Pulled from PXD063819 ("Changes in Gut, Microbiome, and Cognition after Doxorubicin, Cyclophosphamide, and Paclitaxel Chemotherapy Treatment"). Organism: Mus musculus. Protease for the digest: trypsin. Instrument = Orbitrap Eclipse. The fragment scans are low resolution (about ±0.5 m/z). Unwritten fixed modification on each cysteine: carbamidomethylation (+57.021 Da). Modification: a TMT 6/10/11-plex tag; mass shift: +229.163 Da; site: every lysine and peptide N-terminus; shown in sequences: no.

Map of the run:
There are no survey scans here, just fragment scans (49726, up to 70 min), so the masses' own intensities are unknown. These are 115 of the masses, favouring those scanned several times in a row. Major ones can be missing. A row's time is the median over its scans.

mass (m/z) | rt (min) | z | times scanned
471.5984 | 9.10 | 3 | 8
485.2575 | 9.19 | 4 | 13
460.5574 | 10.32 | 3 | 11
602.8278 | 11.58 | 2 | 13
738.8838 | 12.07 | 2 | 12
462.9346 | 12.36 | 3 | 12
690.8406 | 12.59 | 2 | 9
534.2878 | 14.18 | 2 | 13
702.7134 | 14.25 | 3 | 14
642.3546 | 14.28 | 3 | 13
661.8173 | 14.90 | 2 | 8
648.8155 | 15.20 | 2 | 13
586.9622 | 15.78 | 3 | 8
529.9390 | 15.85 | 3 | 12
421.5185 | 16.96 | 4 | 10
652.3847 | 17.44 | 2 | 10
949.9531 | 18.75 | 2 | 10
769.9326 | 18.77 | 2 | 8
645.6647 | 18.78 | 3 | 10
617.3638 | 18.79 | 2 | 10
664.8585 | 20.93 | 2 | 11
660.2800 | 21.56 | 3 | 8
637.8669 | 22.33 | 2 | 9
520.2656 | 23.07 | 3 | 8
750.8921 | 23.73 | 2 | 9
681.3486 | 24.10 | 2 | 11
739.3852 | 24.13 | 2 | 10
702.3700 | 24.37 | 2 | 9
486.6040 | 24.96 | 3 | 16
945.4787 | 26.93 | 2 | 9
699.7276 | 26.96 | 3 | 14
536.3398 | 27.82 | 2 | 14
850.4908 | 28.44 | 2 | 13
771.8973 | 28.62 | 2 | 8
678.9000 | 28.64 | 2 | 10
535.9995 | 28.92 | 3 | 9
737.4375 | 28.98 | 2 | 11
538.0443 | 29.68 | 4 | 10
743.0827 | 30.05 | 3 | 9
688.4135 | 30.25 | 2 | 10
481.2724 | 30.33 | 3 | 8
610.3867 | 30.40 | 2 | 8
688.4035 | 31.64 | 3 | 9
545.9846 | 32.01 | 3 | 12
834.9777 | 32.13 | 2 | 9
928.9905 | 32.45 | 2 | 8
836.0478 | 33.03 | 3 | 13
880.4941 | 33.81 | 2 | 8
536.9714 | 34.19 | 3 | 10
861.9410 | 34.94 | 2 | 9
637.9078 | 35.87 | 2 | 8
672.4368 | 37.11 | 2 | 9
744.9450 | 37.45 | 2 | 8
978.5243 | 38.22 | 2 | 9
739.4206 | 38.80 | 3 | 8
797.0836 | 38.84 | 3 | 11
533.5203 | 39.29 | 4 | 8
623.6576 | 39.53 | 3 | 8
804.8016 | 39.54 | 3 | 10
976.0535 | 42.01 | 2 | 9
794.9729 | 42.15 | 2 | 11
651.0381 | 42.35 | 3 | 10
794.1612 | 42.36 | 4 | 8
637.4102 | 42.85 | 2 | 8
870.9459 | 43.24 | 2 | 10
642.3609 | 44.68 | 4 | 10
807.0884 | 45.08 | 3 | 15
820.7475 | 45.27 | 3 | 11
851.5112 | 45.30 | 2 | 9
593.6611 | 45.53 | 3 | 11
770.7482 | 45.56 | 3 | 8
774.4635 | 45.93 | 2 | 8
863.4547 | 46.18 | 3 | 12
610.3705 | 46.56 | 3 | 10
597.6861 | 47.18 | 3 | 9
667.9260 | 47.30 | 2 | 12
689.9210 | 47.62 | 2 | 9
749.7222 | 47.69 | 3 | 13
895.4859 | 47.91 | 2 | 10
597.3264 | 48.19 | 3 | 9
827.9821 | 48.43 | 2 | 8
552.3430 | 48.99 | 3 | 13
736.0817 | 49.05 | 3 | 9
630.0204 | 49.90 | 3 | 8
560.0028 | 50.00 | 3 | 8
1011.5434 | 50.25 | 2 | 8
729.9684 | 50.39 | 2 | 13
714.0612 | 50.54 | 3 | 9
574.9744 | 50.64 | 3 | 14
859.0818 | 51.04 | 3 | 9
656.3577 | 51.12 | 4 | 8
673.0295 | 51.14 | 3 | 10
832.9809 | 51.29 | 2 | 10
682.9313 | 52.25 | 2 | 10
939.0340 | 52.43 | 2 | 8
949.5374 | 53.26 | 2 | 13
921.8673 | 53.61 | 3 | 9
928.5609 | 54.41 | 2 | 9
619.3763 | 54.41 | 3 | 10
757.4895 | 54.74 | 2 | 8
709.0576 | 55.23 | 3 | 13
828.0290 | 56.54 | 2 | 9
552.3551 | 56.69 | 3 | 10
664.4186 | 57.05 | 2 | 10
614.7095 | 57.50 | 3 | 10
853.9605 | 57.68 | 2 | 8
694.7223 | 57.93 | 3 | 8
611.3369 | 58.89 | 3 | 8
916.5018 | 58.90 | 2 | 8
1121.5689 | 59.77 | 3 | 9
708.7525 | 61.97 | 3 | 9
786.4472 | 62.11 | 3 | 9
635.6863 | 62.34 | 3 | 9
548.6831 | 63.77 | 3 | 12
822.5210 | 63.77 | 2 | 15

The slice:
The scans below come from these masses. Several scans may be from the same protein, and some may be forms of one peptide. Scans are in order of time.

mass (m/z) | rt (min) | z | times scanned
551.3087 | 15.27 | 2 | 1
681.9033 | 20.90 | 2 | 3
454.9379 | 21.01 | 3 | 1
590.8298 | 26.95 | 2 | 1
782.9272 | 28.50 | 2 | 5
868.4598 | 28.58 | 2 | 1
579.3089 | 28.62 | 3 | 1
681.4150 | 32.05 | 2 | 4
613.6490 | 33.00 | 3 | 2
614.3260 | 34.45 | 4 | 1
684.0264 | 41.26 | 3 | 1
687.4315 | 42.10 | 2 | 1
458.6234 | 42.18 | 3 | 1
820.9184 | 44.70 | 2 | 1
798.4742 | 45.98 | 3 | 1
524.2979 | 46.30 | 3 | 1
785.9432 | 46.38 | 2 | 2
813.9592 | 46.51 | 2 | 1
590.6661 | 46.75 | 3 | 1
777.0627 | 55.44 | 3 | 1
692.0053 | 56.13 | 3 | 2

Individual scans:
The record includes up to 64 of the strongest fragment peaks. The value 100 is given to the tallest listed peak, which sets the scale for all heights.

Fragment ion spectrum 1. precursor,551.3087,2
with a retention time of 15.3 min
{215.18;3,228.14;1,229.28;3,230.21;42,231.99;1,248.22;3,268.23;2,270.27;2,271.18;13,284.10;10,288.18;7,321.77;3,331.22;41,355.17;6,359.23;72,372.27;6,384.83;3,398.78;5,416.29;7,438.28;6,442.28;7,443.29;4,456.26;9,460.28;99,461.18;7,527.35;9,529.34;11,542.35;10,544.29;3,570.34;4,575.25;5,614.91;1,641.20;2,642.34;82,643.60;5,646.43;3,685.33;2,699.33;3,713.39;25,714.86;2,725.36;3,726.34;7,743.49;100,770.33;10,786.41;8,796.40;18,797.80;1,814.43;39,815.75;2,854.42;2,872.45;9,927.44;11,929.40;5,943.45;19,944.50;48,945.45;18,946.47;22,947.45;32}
Sequence: EPADATIR
Probability correct: 99%
Also possible: -
Interpreted peaks: 271.18 y2-NH3, 288.18 y2, 331.22 a1, 359.23 b1, 438.28 b2-H2O, 442.28 y4-H2O, 456.26 b2, 460.28 y4, 461.18 y4 isotope, 527.35 b3, 542.35 prec-H2O++, 575.25 y5, 642.34 b4, 646.43 y6, 713.39 b5, 725.36 y7-H2O, 726.34 y7-NH3, 743.49 y7, 786.41 a6, 796.40 b6-H2O, 814.43 b6, 927.44 b7

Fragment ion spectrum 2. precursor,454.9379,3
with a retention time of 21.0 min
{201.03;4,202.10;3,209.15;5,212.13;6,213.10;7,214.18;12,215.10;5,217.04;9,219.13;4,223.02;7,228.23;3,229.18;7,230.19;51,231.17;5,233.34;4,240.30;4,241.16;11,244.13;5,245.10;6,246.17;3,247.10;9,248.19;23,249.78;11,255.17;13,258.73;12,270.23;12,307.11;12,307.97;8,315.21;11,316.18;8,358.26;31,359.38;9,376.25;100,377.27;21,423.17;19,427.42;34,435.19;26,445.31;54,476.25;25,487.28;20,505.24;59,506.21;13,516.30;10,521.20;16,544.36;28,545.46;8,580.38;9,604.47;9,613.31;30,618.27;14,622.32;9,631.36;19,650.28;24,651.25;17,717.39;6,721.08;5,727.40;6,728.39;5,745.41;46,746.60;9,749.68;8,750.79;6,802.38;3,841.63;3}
Sequence: QSVSNLEK
Probability correct: 99%
Also possible: -
Interpreted peaks: 358.26 b1, 359.38 b1 isotope, 376.25 y1, 377.27 y1 isotope, 445.31 b2, 487.28 y2-H2O, 505.24 y2, 506.21 y2 isotope, 516.30 a3, 544.36 b3, 545.46 b3 isotope, 613.31 b4-H2O, 618.27 y3, 631.36 b4, 727.40 b5-H2O, 745.41 b5, 746.60 b5 isotope

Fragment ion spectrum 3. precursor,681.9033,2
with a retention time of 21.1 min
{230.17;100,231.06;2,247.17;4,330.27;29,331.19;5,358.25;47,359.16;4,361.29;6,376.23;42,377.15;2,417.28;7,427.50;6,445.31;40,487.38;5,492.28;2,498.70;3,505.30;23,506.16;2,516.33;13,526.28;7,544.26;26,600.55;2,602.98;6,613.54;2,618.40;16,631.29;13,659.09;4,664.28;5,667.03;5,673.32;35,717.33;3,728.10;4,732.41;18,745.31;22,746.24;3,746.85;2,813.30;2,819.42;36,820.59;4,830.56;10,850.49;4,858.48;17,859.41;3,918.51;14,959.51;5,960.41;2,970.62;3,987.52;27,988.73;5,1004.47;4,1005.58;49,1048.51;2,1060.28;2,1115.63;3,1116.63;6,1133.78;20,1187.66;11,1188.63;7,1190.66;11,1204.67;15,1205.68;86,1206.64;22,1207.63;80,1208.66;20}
Same neutral mass as scan 2, in a different charge state and at about the same time. Shared peaks include scan 2's b1, b2, b3, b4, b5, y1, y2 and y3.
Sequence: QSVSNLEK
Probability correct: 99%
Also possible: -
Interpreted peaks: 330.27 a1, 358.25 b1, 376.23 y1, 377.15 y1 isotope, 417.28 a2, 445.31 b2, 487.38 y2-H2O, 505.30 y2, 506.16 y2 isotope, 516.33 a3, 526.28 b3-H2O, 544.26 b3, 618.40 y3, 631.29 b4, 732.41 y4, 745.31 b5, 746.24 b5 isotope, 819.42 y5, 820.59 y5 isotope, 830.56 a6, 858.48 b6, 859.41 b6 isotope, 918.51 y6, 959.51 a7, 970.62 b7-NH3, 987.52 b7, 1005.58 y7

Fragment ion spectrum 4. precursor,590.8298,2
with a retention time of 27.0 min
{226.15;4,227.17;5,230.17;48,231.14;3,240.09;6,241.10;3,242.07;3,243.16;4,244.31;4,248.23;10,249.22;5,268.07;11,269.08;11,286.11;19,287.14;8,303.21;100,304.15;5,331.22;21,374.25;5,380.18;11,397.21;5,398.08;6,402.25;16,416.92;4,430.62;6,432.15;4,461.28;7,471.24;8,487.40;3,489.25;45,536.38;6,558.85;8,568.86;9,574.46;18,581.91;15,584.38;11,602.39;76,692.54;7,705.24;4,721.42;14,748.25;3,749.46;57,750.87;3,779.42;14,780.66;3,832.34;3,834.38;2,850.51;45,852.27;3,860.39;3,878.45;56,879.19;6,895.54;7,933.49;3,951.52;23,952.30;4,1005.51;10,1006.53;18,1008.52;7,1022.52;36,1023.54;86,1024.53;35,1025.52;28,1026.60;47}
Sequence: TASLFEQR
Probability correct: 99%
Also possible: -
Interpreted peaks: 286.11 y2-NH3, 303.21 y2 or a1, 331.22 b1, 374.25 a2, 402.25 b2, 432.15 y3, 461.28 a3, 471.24 b3-H2O, 489.25 b3, 581.91 prec-H2O++, 584.38 b4-H2O, 602.39 b4, 721.42 a5, 749.46 b5, 779.42 y6, 832.34 y7-H2O, 850.51 y7, 860.39 b6-H2O, 878.45 b6, 1006.53 b7

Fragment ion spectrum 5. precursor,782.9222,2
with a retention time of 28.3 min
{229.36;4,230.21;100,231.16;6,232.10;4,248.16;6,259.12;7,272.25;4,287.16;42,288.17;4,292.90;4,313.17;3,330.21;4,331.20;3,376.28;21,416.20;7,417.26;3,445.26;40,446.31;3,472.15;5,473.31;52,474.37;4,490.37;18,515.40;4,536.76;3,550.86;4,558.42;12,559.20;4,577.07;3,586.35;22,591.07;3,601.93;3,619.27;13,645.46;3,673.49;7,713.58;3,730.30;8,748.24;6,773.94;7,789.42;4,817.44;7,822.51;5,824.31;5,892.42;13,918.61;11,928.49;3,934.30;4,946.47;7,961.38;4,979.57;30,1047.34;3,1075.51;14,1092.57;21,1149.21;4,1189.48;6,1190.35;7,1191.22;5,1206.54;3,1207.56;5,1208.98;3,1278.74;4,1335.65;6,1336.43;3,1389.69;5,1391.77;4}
Sequence: GWISGSEENK
Probability correct: 99%
Also possible: -
Interpreted peaks: 259.12 a1, 287.16 b1, 376.28 y1, 445.26 a2, 473.31 b2, 474.37 b2 isotope, 490.37 y2 or y7++, 558.42 a3, 586.35 b3, 619.27 y3, 645.46 a4, 673.49 b4, 730.30 b5, 773.94 prec-H2O++, 789.42 a6, 892.42 y6, 928.49 b7-H2O, 946.47 b7, 961.38 y7-H2O, 979.57 y7, 1075.51 b8, 1092.57 y8, 1189.48 b9, 1278.74 y9

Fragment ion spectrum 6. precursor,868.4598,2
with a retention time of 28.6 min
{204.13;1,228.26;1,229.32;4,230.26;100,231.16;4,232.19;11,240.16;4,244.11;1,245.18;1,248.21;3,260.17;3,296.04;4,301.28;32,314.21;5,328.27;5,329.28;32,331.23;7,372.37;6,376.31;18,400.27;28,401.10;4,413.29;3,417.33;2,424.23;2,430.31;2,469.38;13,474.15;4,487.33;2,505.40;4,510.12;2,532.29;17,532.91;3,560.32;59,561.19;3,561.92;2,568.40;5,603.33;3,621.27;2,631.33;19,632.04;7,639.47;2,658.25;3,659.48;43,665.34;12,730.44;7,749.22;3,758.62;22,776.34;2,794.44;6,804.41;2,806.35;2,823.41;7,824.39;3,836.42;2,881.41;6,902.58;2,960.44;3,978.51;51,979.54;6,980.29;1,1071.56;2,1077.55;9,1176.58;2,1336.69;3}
Sequence: VACVVPSECEK
Probability correct: 99%
Also possible: -
Interpreted peaks: 301.28 a1, 329.28 b1, 372.37 a2, 376.31 y1, 400.27 b2, 401.10 b2 isotope, 487.33 y2-H2O, 505.40 y2, 532.29 a3, 560.32 b3, 561.19 b3 isotope, 631.33 a4, 659.48 b4, 665.34 y3, 730.44 a5, 758.62 b5, 776.34 y4-H2O, 794.44 y4, 881.41 y5, 960.44 y6-H2O, 978.51 y6, 979.54 y6 isotope, 1071.56 b8, 1077.55 y7, 1336.69 y9

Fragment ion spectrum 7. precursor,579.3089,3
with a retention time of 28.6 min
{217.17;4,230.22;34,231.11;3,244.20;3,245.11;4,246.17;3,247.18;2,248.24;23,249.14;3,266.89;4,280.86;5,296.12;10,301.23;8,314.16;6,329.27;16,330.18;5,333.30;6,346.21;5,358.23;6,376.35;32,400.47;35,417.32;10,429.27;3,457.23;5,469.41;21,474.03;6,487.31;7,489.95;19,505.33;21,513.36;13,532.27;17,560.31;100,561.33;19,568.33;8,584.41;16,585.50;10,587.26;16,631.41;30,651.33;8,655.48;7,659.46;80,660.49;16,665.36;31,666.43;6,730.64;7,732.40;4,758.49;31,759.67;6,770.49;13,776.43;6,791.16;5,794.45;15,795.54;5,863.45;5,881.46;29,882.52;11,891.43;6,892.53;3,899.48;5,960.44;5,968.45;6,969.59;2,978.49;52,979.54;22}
Same neutral mass as scan 6, in a different charge state and at about the same time. The peaks in common include scan 6's b4, b5, y1, y2, y3, y4, y5 and y6.
Sequence: VACVVPSECEK
Probability correct: 99%
Also possible: -
Interpreted peaks: 301.23 a1, 329.27 b1, 333.30 y3++, 376.35 y1, 400.47 b2, 487.31 y2-H2O, 489.95 y6++, 505.33 y2, 532.27 a3, 560.31 b3, 561.33 b3 isotope, 631.41 a4, 659.46 b4, 660.49 b4 isotope, 665.36 y3, 666.43 y3 isotope, 758.49 b5, 759.67 b5 isotope, 776.43 y4-H2O, 794.45 y4, 795.54 y4 isotope, 863.45 y5-H2O, 881.46 y5, 882.52 y5 isotope, 978.49 y6, 979.54 y6 isotope

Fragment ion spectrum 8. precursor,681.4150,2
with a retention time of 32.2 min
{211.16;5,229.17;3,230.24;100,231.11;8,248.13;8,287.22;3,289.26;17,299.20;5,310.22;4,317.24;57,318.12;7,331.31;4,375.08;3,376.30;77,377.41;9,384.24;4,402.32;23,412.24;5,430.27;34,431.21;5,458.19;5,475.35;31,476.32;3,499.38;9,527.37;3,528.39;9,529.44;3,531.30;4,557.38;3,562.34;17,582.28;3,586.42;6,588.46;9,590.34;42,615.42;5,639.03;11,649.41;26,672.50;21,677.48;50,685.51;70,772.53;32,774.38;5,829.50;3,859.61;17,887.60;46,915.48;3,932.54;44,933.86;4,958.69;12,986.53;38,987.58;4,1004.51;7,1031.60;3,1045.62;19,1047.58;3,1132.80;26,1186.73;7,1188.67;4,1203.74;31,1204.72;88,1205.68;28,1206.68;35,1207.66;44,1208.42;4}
Sequence: SICSPLVK
Probability correct: 99%
Also possible: -
Interpreted peaks: 289.26 a1, 317.24 b1, 376.30 y1, 377.41 y1 isotope, 402.32 a2, 412.24 b2-H2O, 430.27 b2, 431.21 b2 isotope, 475.35 y2, 476.32 y2 isotope, 562.34 a3, 588.46 y3, 590.34 b3, 649.41 a4, 672.50 prec-H2O++, 677.48 b4, 685.51 y4, 772.53 y5, 774.38 b5, 887.60 b6, 915.48 y6-NH3, 932.54 y6, 986.53 b7, 987.58 b7 isotope, 1045.62 y7

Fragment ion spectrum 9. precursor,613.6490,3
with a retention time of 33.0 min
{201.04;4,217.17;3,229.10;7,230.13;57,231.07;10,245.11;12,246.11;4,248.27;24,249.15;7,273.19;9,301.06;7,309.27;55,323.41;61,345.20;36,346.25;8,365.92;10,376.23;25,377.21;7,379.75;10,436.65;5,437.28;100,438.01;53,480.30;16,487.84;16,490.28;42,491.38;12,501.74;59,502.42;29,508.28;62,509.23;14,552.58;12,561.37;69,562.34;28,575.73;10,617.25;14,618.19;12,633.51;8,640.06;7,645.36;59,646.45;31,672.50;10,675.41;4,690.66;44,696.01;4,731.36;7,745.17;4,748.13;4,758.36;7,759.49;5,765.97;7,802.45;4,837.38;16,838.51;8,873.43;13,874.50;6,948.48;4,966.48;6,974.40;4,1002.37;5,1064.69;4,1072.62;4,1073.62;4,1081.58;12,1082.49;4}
Sequence: DYHLDEFEANK
Probability correct: 99%
Also possible: -
Interpreted peaks: 323.41 b3++, 345.20 b1, 376.23 y1, 377.21 y1 isotope, 379.75 b4++, 437.28 b5++, 480.30 a2, 490.28 y2, 491.38 y2 isotope, 501.74 b6++, 508.28 b2, 509.23 b2 isotope, 561.37 y3, 562.34 y3 isotope, 575.73 b7++, 617.25 a3, 645.36 b3, 646.45 b3 isotope, 675.41 b9++, 748.13 y10++, 758.36 b4, 837.38 y5, 838.51 y5 isotope, 873.43 b5, 874.50 b5 isotope, 948.48 y6-H2O, 966.48 y6, 1002.37 b6, 1081.58 y7, 1082.49 y7 isotope

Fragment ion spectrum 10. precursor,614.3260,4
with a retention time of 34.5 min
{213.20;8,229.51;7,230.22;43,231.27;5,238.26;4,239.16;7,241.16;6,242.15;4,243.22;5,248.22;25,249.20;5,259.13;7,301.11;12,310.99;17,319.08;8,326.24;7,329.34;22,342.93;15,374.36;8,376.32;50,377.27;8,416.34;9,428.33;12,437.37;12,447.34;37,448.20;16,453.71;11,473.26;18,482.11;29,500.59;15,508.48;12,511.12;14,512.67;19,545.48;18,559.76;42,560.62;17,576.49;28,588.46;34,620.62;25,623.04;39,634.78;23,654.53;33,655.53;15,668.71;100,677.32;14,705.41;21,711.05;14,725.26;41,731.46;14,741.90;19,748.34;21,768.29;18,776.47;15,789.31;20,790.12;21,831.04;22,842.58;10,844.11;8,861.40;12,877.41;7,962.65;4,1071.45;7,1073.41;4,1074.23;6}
Sequence: KMEDGVGCLETAEEAK
Probability correct: 99%
Also possible: -
Interpreted peaks: 376.32 y1, 377.27 y1 isotope, 447.34 y2, 482.11 b4++, 576.49 y3, 588.46 b7++, 668.71 b8++ or y10++, 705.41 y4, 725.26 b9++, 776.47 y5, 789.31 b10++, 831.04 b11-H2O++, 877.41 y6, 962.65 b4

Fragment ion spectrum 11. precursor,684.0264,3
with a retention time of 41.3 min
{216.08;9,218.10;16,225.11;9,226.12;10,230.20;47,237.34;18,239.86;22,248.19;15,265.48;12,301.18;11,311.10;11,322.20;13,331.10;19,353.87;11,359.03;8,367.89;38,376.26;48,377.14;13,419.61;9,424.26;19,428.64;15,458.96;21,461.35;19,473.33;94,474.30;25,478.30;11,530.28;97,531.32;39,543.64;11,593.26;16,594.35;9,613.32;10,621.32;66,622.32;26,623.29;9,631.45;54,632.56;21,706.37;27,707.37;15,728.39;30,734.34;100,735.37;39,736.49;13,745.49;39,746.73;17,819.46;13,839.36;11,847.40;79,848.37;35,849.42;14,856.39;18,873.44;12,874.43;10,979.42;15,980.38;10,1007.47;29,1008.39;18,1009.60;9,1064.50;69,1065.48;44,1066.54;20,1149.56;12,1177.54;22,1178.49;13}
Sequence: ACCLLCGLQNTGPK
Probability correct: 99%
Also possible: -
Interpreted peaks: 237.34 y2++, 301.18 b1, 376.26 y1, 377.14 y1 isotope, 461.35 b2, 473.33 y2, 474.30 y2 isotope, 530.28 y3, 531.32 y3 isotope, 593.26 a3, 621.32 b3, 622.32 b3 isotope, 631.45 y4, 632.56 y4 isotope, 706.37 a4 or y11-H2O++, 728.39 y5-NH3, 734.34 b4, 735.37 b4 isotope, 745.49 y5, 819.46 a5, 847.40 b5, 848.37 b5 isotope, 873.44 y6, 1007.47 b6, 1008.39 b6 isotope, 1064.50 b7, 1065.48 b7 isotope, 1177.54 b8, 1178.49 b8 isotope

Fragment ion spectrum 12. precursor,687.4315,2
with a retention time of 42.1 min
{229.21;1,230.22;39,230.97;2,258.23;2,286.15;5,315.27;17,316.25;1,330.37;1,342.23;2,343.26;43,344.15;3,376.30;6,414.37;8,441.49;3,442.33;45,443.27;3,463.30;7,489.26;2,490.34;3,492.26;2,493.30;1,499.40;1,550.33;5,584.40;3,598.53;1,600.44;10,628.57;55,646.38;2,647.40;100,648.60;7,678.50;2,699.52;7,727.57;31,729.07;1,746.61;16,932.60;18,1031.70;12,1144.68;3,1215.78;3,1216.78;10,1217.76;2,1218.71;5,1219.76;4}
Sequence: LVWVPSSK
Probability correct: 99%
Also possible: -
Interpreted peaks: 315.27 a1, 343.26 b1, 376.30 y1, 414.37 a2, 442.33 b2, 443.27 b2 isotope, 463.30 y2, 550.33 y3, 600.44 a3, 628.57 b3, 647.40 y4, 678.50 prec-H2O++, 699.52 a4, 727.57 b4, 746.61 y5, 932.60 y6, 1031.70 y7

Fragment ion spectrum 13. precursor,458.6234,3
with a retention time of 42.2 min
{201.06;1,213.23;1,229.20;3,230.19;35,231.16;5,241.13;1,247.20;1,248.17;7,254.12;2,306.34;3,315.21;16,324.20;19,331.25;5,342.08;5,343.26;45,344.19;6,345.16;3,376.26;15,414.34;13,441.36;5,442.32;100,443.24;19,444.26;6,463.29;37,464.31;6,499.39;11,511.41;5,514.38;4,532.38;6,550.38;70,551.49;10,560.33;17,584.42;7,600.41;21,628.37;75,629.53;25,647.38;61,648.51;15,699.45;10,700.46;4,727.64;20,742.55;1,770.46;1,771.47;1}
Same neutral mass as scan 12, in a different charge state and at about the same time. Shared peaks include scan 12's b1, b2, b3, y1, y2, y3 and y4.
Sequence: LVWVPSSK
Probability correct: 99%
Also possible: -
Interpreted peaks: 315.21 a1 or y4-H2O++, 324.20 y4++, 343.26 b1, 376.26 y1, 414.34 a2, 442.32 b2, 443.24 b2 isotope, 463.29 y2, 464.31 y2 isotope, 532.38 y3-H2O, 550.38 y3, 551.49 y3 isotope, 600.41 a3, 628.37 b3, 629.53 b3 isotope, 647.38 y4, 648.51 y4 isotope

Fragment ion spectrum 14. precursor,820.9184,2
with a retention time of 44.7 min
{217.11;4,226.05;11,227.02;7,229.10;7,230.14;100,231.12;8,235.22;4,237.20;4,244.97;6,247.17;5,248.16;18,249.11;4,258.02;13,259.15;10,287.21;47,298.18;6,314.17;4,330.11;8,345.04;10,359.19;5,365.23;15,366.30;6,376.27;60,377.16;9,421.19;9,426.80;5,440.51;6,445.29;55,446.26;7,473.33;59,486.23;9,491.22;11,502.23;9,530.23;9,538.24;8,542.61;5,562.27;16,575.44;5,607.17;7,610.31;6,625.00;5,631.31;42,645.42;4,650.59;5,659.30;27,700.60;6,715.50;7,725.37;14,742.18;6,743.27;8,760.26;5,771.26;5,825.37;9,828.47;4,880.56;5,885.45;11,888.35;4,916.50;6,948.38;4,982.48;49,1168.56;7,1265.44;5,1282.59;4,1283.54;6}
Sequence: GWWPCYADK
Probability correct: 99%
Also possible: -
Interpreted peaks: 287.21 b1, 359.19 y1-NH3, 376.27 y1, 377.16 y1 isotope, 445.29 a2, 473.33 b2, 491.22 y2, 562.27 y3, 631.31 a3, 659.30 b3, 725.37 y4, 885.45 y5, 916.50 b5, 982.48 y6, 1168.56 y7, 1265.44 b8

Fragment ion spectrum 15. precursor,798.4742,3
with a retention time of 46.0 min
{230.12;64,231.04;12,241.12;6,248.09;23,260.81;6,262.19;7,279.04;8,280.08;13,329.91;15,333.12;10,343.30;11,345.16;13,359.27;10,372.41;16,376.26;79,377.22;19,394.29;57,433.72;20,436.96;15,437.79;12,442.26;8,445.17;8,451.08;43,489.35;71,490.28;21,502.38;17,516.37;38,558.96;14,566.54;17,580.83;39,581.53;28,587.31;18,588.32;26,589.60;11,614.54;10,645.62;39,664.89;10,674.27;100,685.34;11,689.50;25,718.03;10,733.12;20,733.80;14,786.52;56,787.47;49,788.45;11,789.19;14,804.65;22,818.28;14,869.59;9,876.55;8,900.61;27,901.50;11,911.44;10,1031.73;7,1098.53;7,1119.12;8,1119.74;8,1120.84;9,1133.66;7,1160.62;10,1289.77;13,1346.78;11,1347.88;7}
Sequence: KVTLMEEGFNPTVIK
Probability correct: 99%
Also possible: -
Interpreted peaks: 359.27 y1-NH3, 376.26 y1, 377.22 y1 isotope, 394.29 b3++, 451.08 b4++ or y6++, 489.35 y2, 490.28 y2 isotope, 516.37 b5++, 580.83 b6++, 587.31 b1, 588.32 y3, 645.62 b7++, 664.89 b8-H2O++, 674.27 b8++, 689.50 y4, 786.52 y5, 804.65 b10++, 900.61 y6 or b4, 1031.73 b5, 1160.62 b6, 1289.77 b7, 1346.78 b8, 1347.88 b8 isotope

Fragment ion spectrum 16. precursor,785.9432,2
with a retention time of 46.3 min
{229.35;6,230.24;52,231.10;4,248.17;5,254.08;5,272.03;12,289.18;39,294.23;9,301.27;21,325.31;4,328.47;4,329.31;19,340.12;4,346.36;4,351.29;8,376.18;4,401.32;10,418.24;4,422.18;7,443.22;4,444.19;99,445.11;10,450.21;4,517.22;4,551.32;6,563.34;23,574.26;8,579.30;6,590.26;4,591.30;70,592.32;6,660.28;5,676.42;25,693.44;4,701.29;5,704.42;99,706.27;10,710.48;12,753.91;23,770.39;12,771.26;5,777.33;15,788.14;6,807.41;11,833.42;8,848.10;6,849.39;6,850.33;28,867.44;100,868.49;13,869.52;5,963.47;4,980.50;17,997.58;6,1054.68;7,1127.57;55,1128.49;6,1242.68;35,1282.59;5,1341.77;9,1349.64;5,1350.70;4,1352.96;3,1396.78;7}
Sequence: VDFLPPVGVENR
Probability correct: 99%
Also possible: -
Interpreted peaks: 272.03 y2-NH3, 289.18 y2, 301.27 a1, 329.31 b1, 418.24 y3, 444.19 b2, 445.11 b2 isotope, 517.22 y4, 563.34 a3, 574.26 y5, 591.30 b3, 592.32 b3 isotope, 676.42 a4, 704.42 b4, 770.39 y7, 771.26 y7 isotope, 849.39 y8-H2O, 850.33 y8-NH3, 867.44 y8, 868.49 y8 isotope, 963.47 y9-NH3, 980.50 y9, 997.58 b7, 1054.68 b8, 1127.57 y10, 1128.49 y10 isotope, 1242.68 y11, 1282.59 b10, 1396.78 b11

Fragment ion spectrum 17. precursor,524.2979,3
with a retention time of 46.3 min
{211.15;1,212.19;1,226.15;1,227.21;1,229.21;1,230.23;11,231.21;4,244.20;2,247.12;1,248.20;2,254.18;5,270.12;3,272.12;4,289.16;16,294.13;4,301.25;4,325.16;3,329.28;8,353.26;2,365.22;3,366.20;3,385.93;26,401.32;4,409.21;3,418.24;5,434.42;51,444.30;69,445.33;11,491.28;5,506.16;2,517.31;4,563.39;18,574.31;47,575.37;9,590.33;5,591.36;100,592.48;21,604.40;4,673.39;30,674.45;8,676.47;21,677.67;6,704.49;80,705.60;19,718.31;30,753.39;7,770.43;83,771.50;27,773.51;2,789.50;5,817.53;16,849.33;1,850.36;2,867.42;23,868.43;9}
The same neutral mass as scan 16, at another charge and at about the same time. Shared peaks include scan 16's b3, b4, y2, y3, y4, y5, y7 and y8.
Sequence: VDFLPPVGVENR
Probability correct: 99%
Also possible: -
Interpreted peaks: 272.12 y2-NH3, 289.16 y2, 301.25 a1, 329.28 b1, 385.93 y7++, 418.24 y3, 434.42 y8++, 444.30 b2, 445.33 b2 isotope, 517.31 y4, 563.39 a3, 574.31 y5, 575.37 y5 isotope, 591.36 b3, 592.48 b3 isotope, 673.39 y6, 674.45 y6 isotope, 676.47 a4, 704.49 b4, 705.60 b4 isotope, 753.39 y7-NH3, 770.43 y7, 771.50 y7 isotope, 867.42 y8, 868.43 y8 isotope

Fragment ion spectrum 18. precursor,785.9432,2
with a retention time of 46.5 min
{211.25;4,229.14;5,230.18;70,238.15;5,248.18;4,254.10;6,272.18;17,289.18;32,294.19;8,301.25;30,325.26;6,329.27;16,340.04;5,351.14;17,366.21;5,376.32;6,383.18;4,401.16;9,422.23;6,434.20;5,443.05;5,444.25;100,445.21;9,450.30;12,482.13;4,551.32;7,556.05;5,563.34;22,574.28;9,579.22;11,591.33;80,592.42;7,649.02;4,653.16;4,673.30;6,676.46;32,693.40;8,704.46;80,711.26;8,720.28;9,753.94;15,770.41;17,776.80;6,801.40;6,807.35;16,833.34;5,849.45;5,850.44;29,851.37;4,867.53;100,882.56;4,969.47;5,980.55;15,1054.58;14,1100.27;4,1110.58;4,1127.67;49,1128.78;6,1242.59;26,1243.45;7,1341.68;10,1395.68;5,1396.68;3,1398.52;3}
Same precursor as scan 16 and at about the same time. Shared peaks include that scan's b8, y2, y5, y7, y8, y9, y10 and y11.
Sequence: VDFLPPVGVENR
Probability correct: 99%
Also possible: -
Interpreted peaks: 272.18 y2-NH3, 289.18 y2, 301.25 a1, 329.27 b1, 401.16 y3-NH3, 434.20 y8++, 444.25 b2, 445.21 b2 isotope, 563.34 a3, 574.28 y5, 591.33 b3, 592.42 b3 isotope, 673.30 y6, 676.46 a4, 704.46 b4, 770.41 y7, 801.40 b5, 849.45 y8-H2O, 850.44 y8-NH3, 851.37 y8-NH3 isotope, 867.53 y8, 980.55 y9, 1054.58 b8, 1110.58 y10-NH3, 1127.67 y10, 1128.78 y10 isotope, 1242.59 y11, 1243.45 y11 isotope

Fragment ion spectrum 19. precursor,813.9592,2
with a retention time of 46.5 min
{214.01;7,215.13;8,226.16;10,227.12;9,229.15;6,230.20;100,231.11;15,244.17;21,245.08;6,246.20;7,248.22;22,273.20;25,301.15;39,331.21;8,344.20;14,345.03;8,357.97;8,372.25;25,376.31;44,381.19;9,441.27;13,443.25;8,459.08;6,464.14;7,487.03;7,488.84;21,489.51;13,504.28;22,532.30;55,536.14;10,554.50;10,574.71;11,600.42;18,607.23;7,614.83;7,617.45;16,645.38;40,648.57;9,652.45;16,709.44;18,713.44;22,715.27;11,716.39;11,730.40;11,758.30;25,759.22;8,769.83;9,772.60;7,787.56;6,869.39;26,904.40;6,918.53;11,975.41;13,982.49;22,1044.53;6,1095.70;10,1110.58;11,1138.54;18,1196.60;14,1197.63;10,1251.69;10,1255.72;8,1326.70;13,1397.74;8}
Sequence: AACILCGYLK
Probability correct: 99%
Also possible: -
Interpreted peaks: 273.20 a1, 301.15 b1, 344.20 a2, 372.25 b2, 376.31 y1, 504.28 a3, 532.30 b3, 617.45 a4, 645.38 b4, 652.45 y3, 709.44 y4, 730.40 a5, 758.30 b5, 759.22 b5 isotope, 869.39 y5, 918.53 b6, 975.41 b7, 982.49 y6, 1095.70 y7, 1110.58 a8, 1138.54 b8, 1251.69 b9, 1255.72 y8, 1326.70 y9

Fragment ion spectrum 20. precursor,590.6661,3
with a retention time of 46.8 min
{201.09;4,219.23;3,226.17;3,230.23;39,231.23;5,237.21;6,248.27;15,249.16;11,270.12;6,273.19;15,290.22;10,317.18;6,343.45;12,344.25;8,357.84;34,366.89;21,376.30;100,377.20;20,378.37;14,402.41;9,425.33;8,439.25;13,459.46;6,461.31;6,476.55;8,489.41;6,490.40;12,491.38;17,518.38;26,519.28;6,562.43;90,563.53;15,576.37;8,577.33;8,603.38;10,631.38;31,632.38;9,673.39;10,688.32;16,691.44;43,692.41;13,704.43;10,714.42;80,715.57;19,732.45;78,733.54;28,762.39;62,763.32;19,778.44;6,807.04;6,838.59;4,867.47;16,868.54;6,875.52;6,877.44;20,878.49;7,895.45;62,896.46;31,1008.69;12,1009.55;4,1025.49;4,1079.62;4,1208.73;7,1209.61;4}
Sequence: SSGGLTYIAEWK
Probability correct: 99%
Also possible: -
Interpreted peaks: 317.18 b1, 357.84 b6-H2O++, 366.89 b6++, 376.30 y1, 377.20 y1 isotope, 439.25 b7-H2O++, 461.31 b3, 518.38 b4, 519.28 b4 isotope, 562.43 y2, 563.53 y2 isotope, 603.38 a5, 631.38 b5, 632.38 b5 isotope, 673.39 y3-H2O, 691.44 y3, 692.41 y3 isotope, 714.42 b6-H2O, 715.57 b6-H2O isotope, 732.45 b6, 733.54 b6 isotope, 762.39 y4, 763.32 y4 isotope, 875.52 y5, 877.44 b7-H2O, 878.49 b7-H2O isotope, 895.45 b7, 896.46 b7 isotope, 1008.69 b8, 1009.55 b8 isotope, 1079.62 b9, 1208.73 b10, 1209.61 b10 isotope

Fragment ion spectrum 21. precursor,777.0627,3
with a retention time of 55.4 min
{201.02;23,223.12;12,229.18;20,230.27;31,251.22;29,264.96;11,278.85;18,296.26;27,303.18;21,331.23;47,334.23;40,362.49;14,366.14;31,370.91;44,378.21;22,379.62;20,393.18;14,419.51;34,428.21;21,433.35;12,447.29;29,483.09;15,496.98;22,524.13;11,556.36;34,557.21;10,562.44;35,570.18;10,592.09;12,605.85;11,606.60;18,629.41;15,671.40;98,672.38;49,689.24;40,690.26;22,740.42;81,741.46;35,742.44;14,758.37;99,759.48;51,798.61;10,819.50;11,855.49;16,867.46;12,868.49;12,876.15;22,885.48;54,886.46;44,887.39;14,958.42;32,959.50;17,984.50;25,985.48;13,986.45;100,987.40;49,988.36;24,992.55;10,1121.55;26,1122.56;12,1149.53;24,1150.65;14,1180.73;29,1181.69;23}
Sequence: TPQDSPMYPVVPVHLDGTF
Probability correct: 99%
Also possible: -
Interpreted peaks: 303.18 a1, 331.23 b1, 428.21 b2, 556.36 b3, 557.21 b3 isotope, 671.40 b4, 689.24 y6, 690.26 y6 isotope, 740.42 b5-H2O, 741.46 b5-H2O isotope, 758.37 b5, 759.48 b5 isotope, 855.49 b6, 867.46 y8-H2O, 885.48 y8, 984.50 y9, 985.48 y9 isotope, 986.45 b7, 987.40 b7 isotope, 1121.55 a8, 1149.53 b8, 1150.65 b8 isotope, 1180.73 y11, 1181.69 y11 isotope

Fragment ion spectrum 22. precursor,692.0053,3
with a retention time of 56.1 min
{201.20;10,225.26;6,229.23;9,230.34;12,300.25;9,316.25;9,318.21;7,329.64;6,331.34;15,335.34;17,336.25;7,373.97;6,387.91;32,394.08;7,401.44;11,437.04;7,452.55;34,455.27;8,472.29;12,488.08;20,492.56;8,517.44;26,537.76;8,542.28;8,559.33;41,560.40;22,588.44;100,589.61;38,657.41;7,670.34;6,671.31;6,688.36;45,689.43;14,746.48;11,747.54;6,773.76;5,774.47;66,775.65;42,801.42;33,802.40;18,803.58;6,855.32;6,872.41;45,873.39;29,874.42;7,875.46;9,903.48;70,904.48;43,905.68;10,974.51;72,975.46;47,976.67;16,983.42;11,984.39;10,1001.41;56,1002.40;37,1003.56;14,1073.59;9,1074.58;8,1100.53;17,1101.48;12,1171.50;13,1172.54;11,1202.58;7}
Sequence: TWAWEAVEALESHCR
Probability correct: 99%
Also possible: -
Interpreted peaks: 318.21 y2-NH3, 331.34 b1, 335.34 y2, 387.91 b4++, 401.44 y6++, 437.04 y7++, 455.27 y3-NH3, 472.29 y3, 517.44 b2, 559.33 y4, 588.44 b3, 589.61 b3 isotope, 670.34 y5-H2O, 671.31 y5-NH3, 688.36 y5, 689.43 y5 isotope, 746.48 a4, 774.47 b4, 775.65 b4 isotope, 801.42 y6, 802.40 y6 isotope, 872.41 y7 or y14++, 903.48 b5, 904.48 b5 isotope, 974.51 b6, 975.46 b6 isotope, 1001.41 y8, 1002.40 y8 isotope, 1073.59 b7, 1074.58 b7 isotope, 1100.53 y9, 1101.48 y9 isotope, 1171.50 y10, 1172.54 y10 isotope, 1202.58 b8

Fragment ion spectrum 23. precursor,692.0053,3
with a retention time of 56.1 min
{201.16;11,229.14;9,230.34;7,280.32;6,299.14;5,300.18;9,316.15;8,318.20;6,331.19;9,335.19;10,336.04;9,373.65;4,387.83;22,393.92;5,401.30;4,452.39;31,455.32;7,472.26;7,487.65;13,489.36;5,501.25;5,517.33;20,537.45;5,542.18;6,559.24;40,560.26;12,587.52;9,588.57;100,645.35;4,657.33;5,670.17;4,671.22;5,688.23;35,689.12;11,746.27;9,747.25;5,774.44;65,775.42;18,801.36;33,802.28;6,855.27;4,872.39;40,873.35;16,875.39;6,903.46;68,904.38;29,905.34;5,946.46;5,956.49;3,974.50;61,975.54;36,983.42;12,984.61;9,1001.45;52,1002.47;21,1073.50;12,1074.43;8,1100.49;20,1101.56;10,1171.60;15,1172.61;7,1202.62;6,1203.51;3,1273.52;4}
The same precursor as scan 22 and at about the same time. Recurring here: scan 22's y3, y4, y5, y6, y6++, y8, y9 and y10.
Sequence: TWAWEAVEALESHCR
Probability correct: 99%
Also possible: -
Interpreted peaks: 280.32 y4++, 318.20 y2-NH3, 331.19 b1, 335.19 y2, 387.83 b4++, 401.30 y6++, 452.39 b5++, 472.26 y3, 489.36 a2, 501.25 y8++, 517.33 b2, 537.45 b7++, 559.24 y4, 560.26 y4 isotope, 671.22 y5-NH3, 688.23 y5, 689.12 y5 isotope, 774.44 b4, 775.42 b4 isotope, 801.36 y6, 802.28 y6 isotope, 872.39 y7 or y14++, 903.46 b5, 904.38 b5 isotope, 946.46 a6, 956.49 b6-H2O, 974.50 b6, 975.54 b6 isotope, 983.42 y8-H2O, 984.61 y8-H2O isotope, 1001.45 y8, 1002.47 y8 isotope, 1073.50 b7, 1074.43 b7 isotope, 1100.49 y9, 1101.56 y9 isotope, 1171.60 y10, 1172.61 y10 isotope, 1202.62 b8, 1203.51 b8 isotope, 1273.52 b9

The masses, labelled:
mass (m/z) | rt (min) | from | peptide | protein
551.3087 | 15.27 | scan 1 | EPADATIR | Man1a1
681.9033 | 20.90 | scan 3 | QSVSNLEK | Myh9
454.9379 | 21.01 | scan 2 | QSVSNLEK | Myh9
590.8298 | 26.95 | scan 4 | TASLFEQR | Myof
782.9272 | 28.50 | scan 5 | GWISGSEENK | Myof
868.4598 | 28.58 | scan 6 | VACVVPSECEK | Slc5a4b
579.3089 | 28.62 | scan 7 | VACVVPSECEK | Slc5a4b
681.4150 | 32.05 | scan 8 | SICSPLVK | Myof
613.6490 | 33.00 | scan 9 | DYHLDEFEANK | Myof
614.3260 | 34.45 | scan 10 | KMEDGVGCLETAEEAK | Myh9
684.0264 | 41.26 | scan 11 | ACCLLCGLQNTGPK | Slc5a4b
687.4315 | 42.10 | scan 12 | LVWVPSSK | Myh9
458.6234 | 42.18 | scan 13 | LVWVPSSK | Myh9
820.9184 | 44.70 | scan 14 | GWWPCYADK | Myof
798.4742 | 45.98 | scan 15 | KVTLMEEGFNPTVIK | Slc27a2
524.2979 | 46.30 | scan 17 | VDFLPPVGVENR | Man1a1
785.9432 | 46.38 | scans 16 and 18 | VDFLPPVGVENR | Man1a1
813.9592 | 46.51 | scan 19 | AACILCGYLK | Slc5a4b (or a close relative)
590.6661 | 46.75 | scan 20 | SSGGLTYIAEWK | Man1a1
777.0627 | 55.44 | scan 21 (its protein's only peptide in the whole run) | TPQDSPMYPVVPVHLDGTF | Ear1 (or a close relative) (rests on one peptide)
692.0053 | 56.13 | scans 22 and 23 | TWAWEAVEALESHCR | Man1a1

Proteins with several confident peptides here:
- Scans 1, 16, 17, 18, 20, 22 and 23: 4 peptides of Mannosyl-oligosaccharide 1,2-alpha-mannosidase IA (Man1a1, P45700). These scans cover residues 176-195, 454-465 and 568-582 of its 655 residues.
- Scans 2, 3, 10, 12 and 13: 3 peptides of Myosin-9 (Myh9, Q8VDD5). These scans cover residues 31-38, 1372-1387 and 1434-1441 of its 1960 residues.
- Scans 4, 5, 8, 9 and 14: 5 peptides of Myoferlin (Myof, Q69ZN7). These scans cover residues 1217-1224, 1691-1701, 1806-1815, 1924-1931 and 1935-1943 of its 2048 residues.
- Scans 6, 7, 11 and 19: 3 peptides of Solute carrier family 5 member 4B (Slc5a4b, Q91ZP4). These scans cover residues 312-321, 343-353 and 602-615 of its 660 residues. 1 of the peptides could also come from a close relative.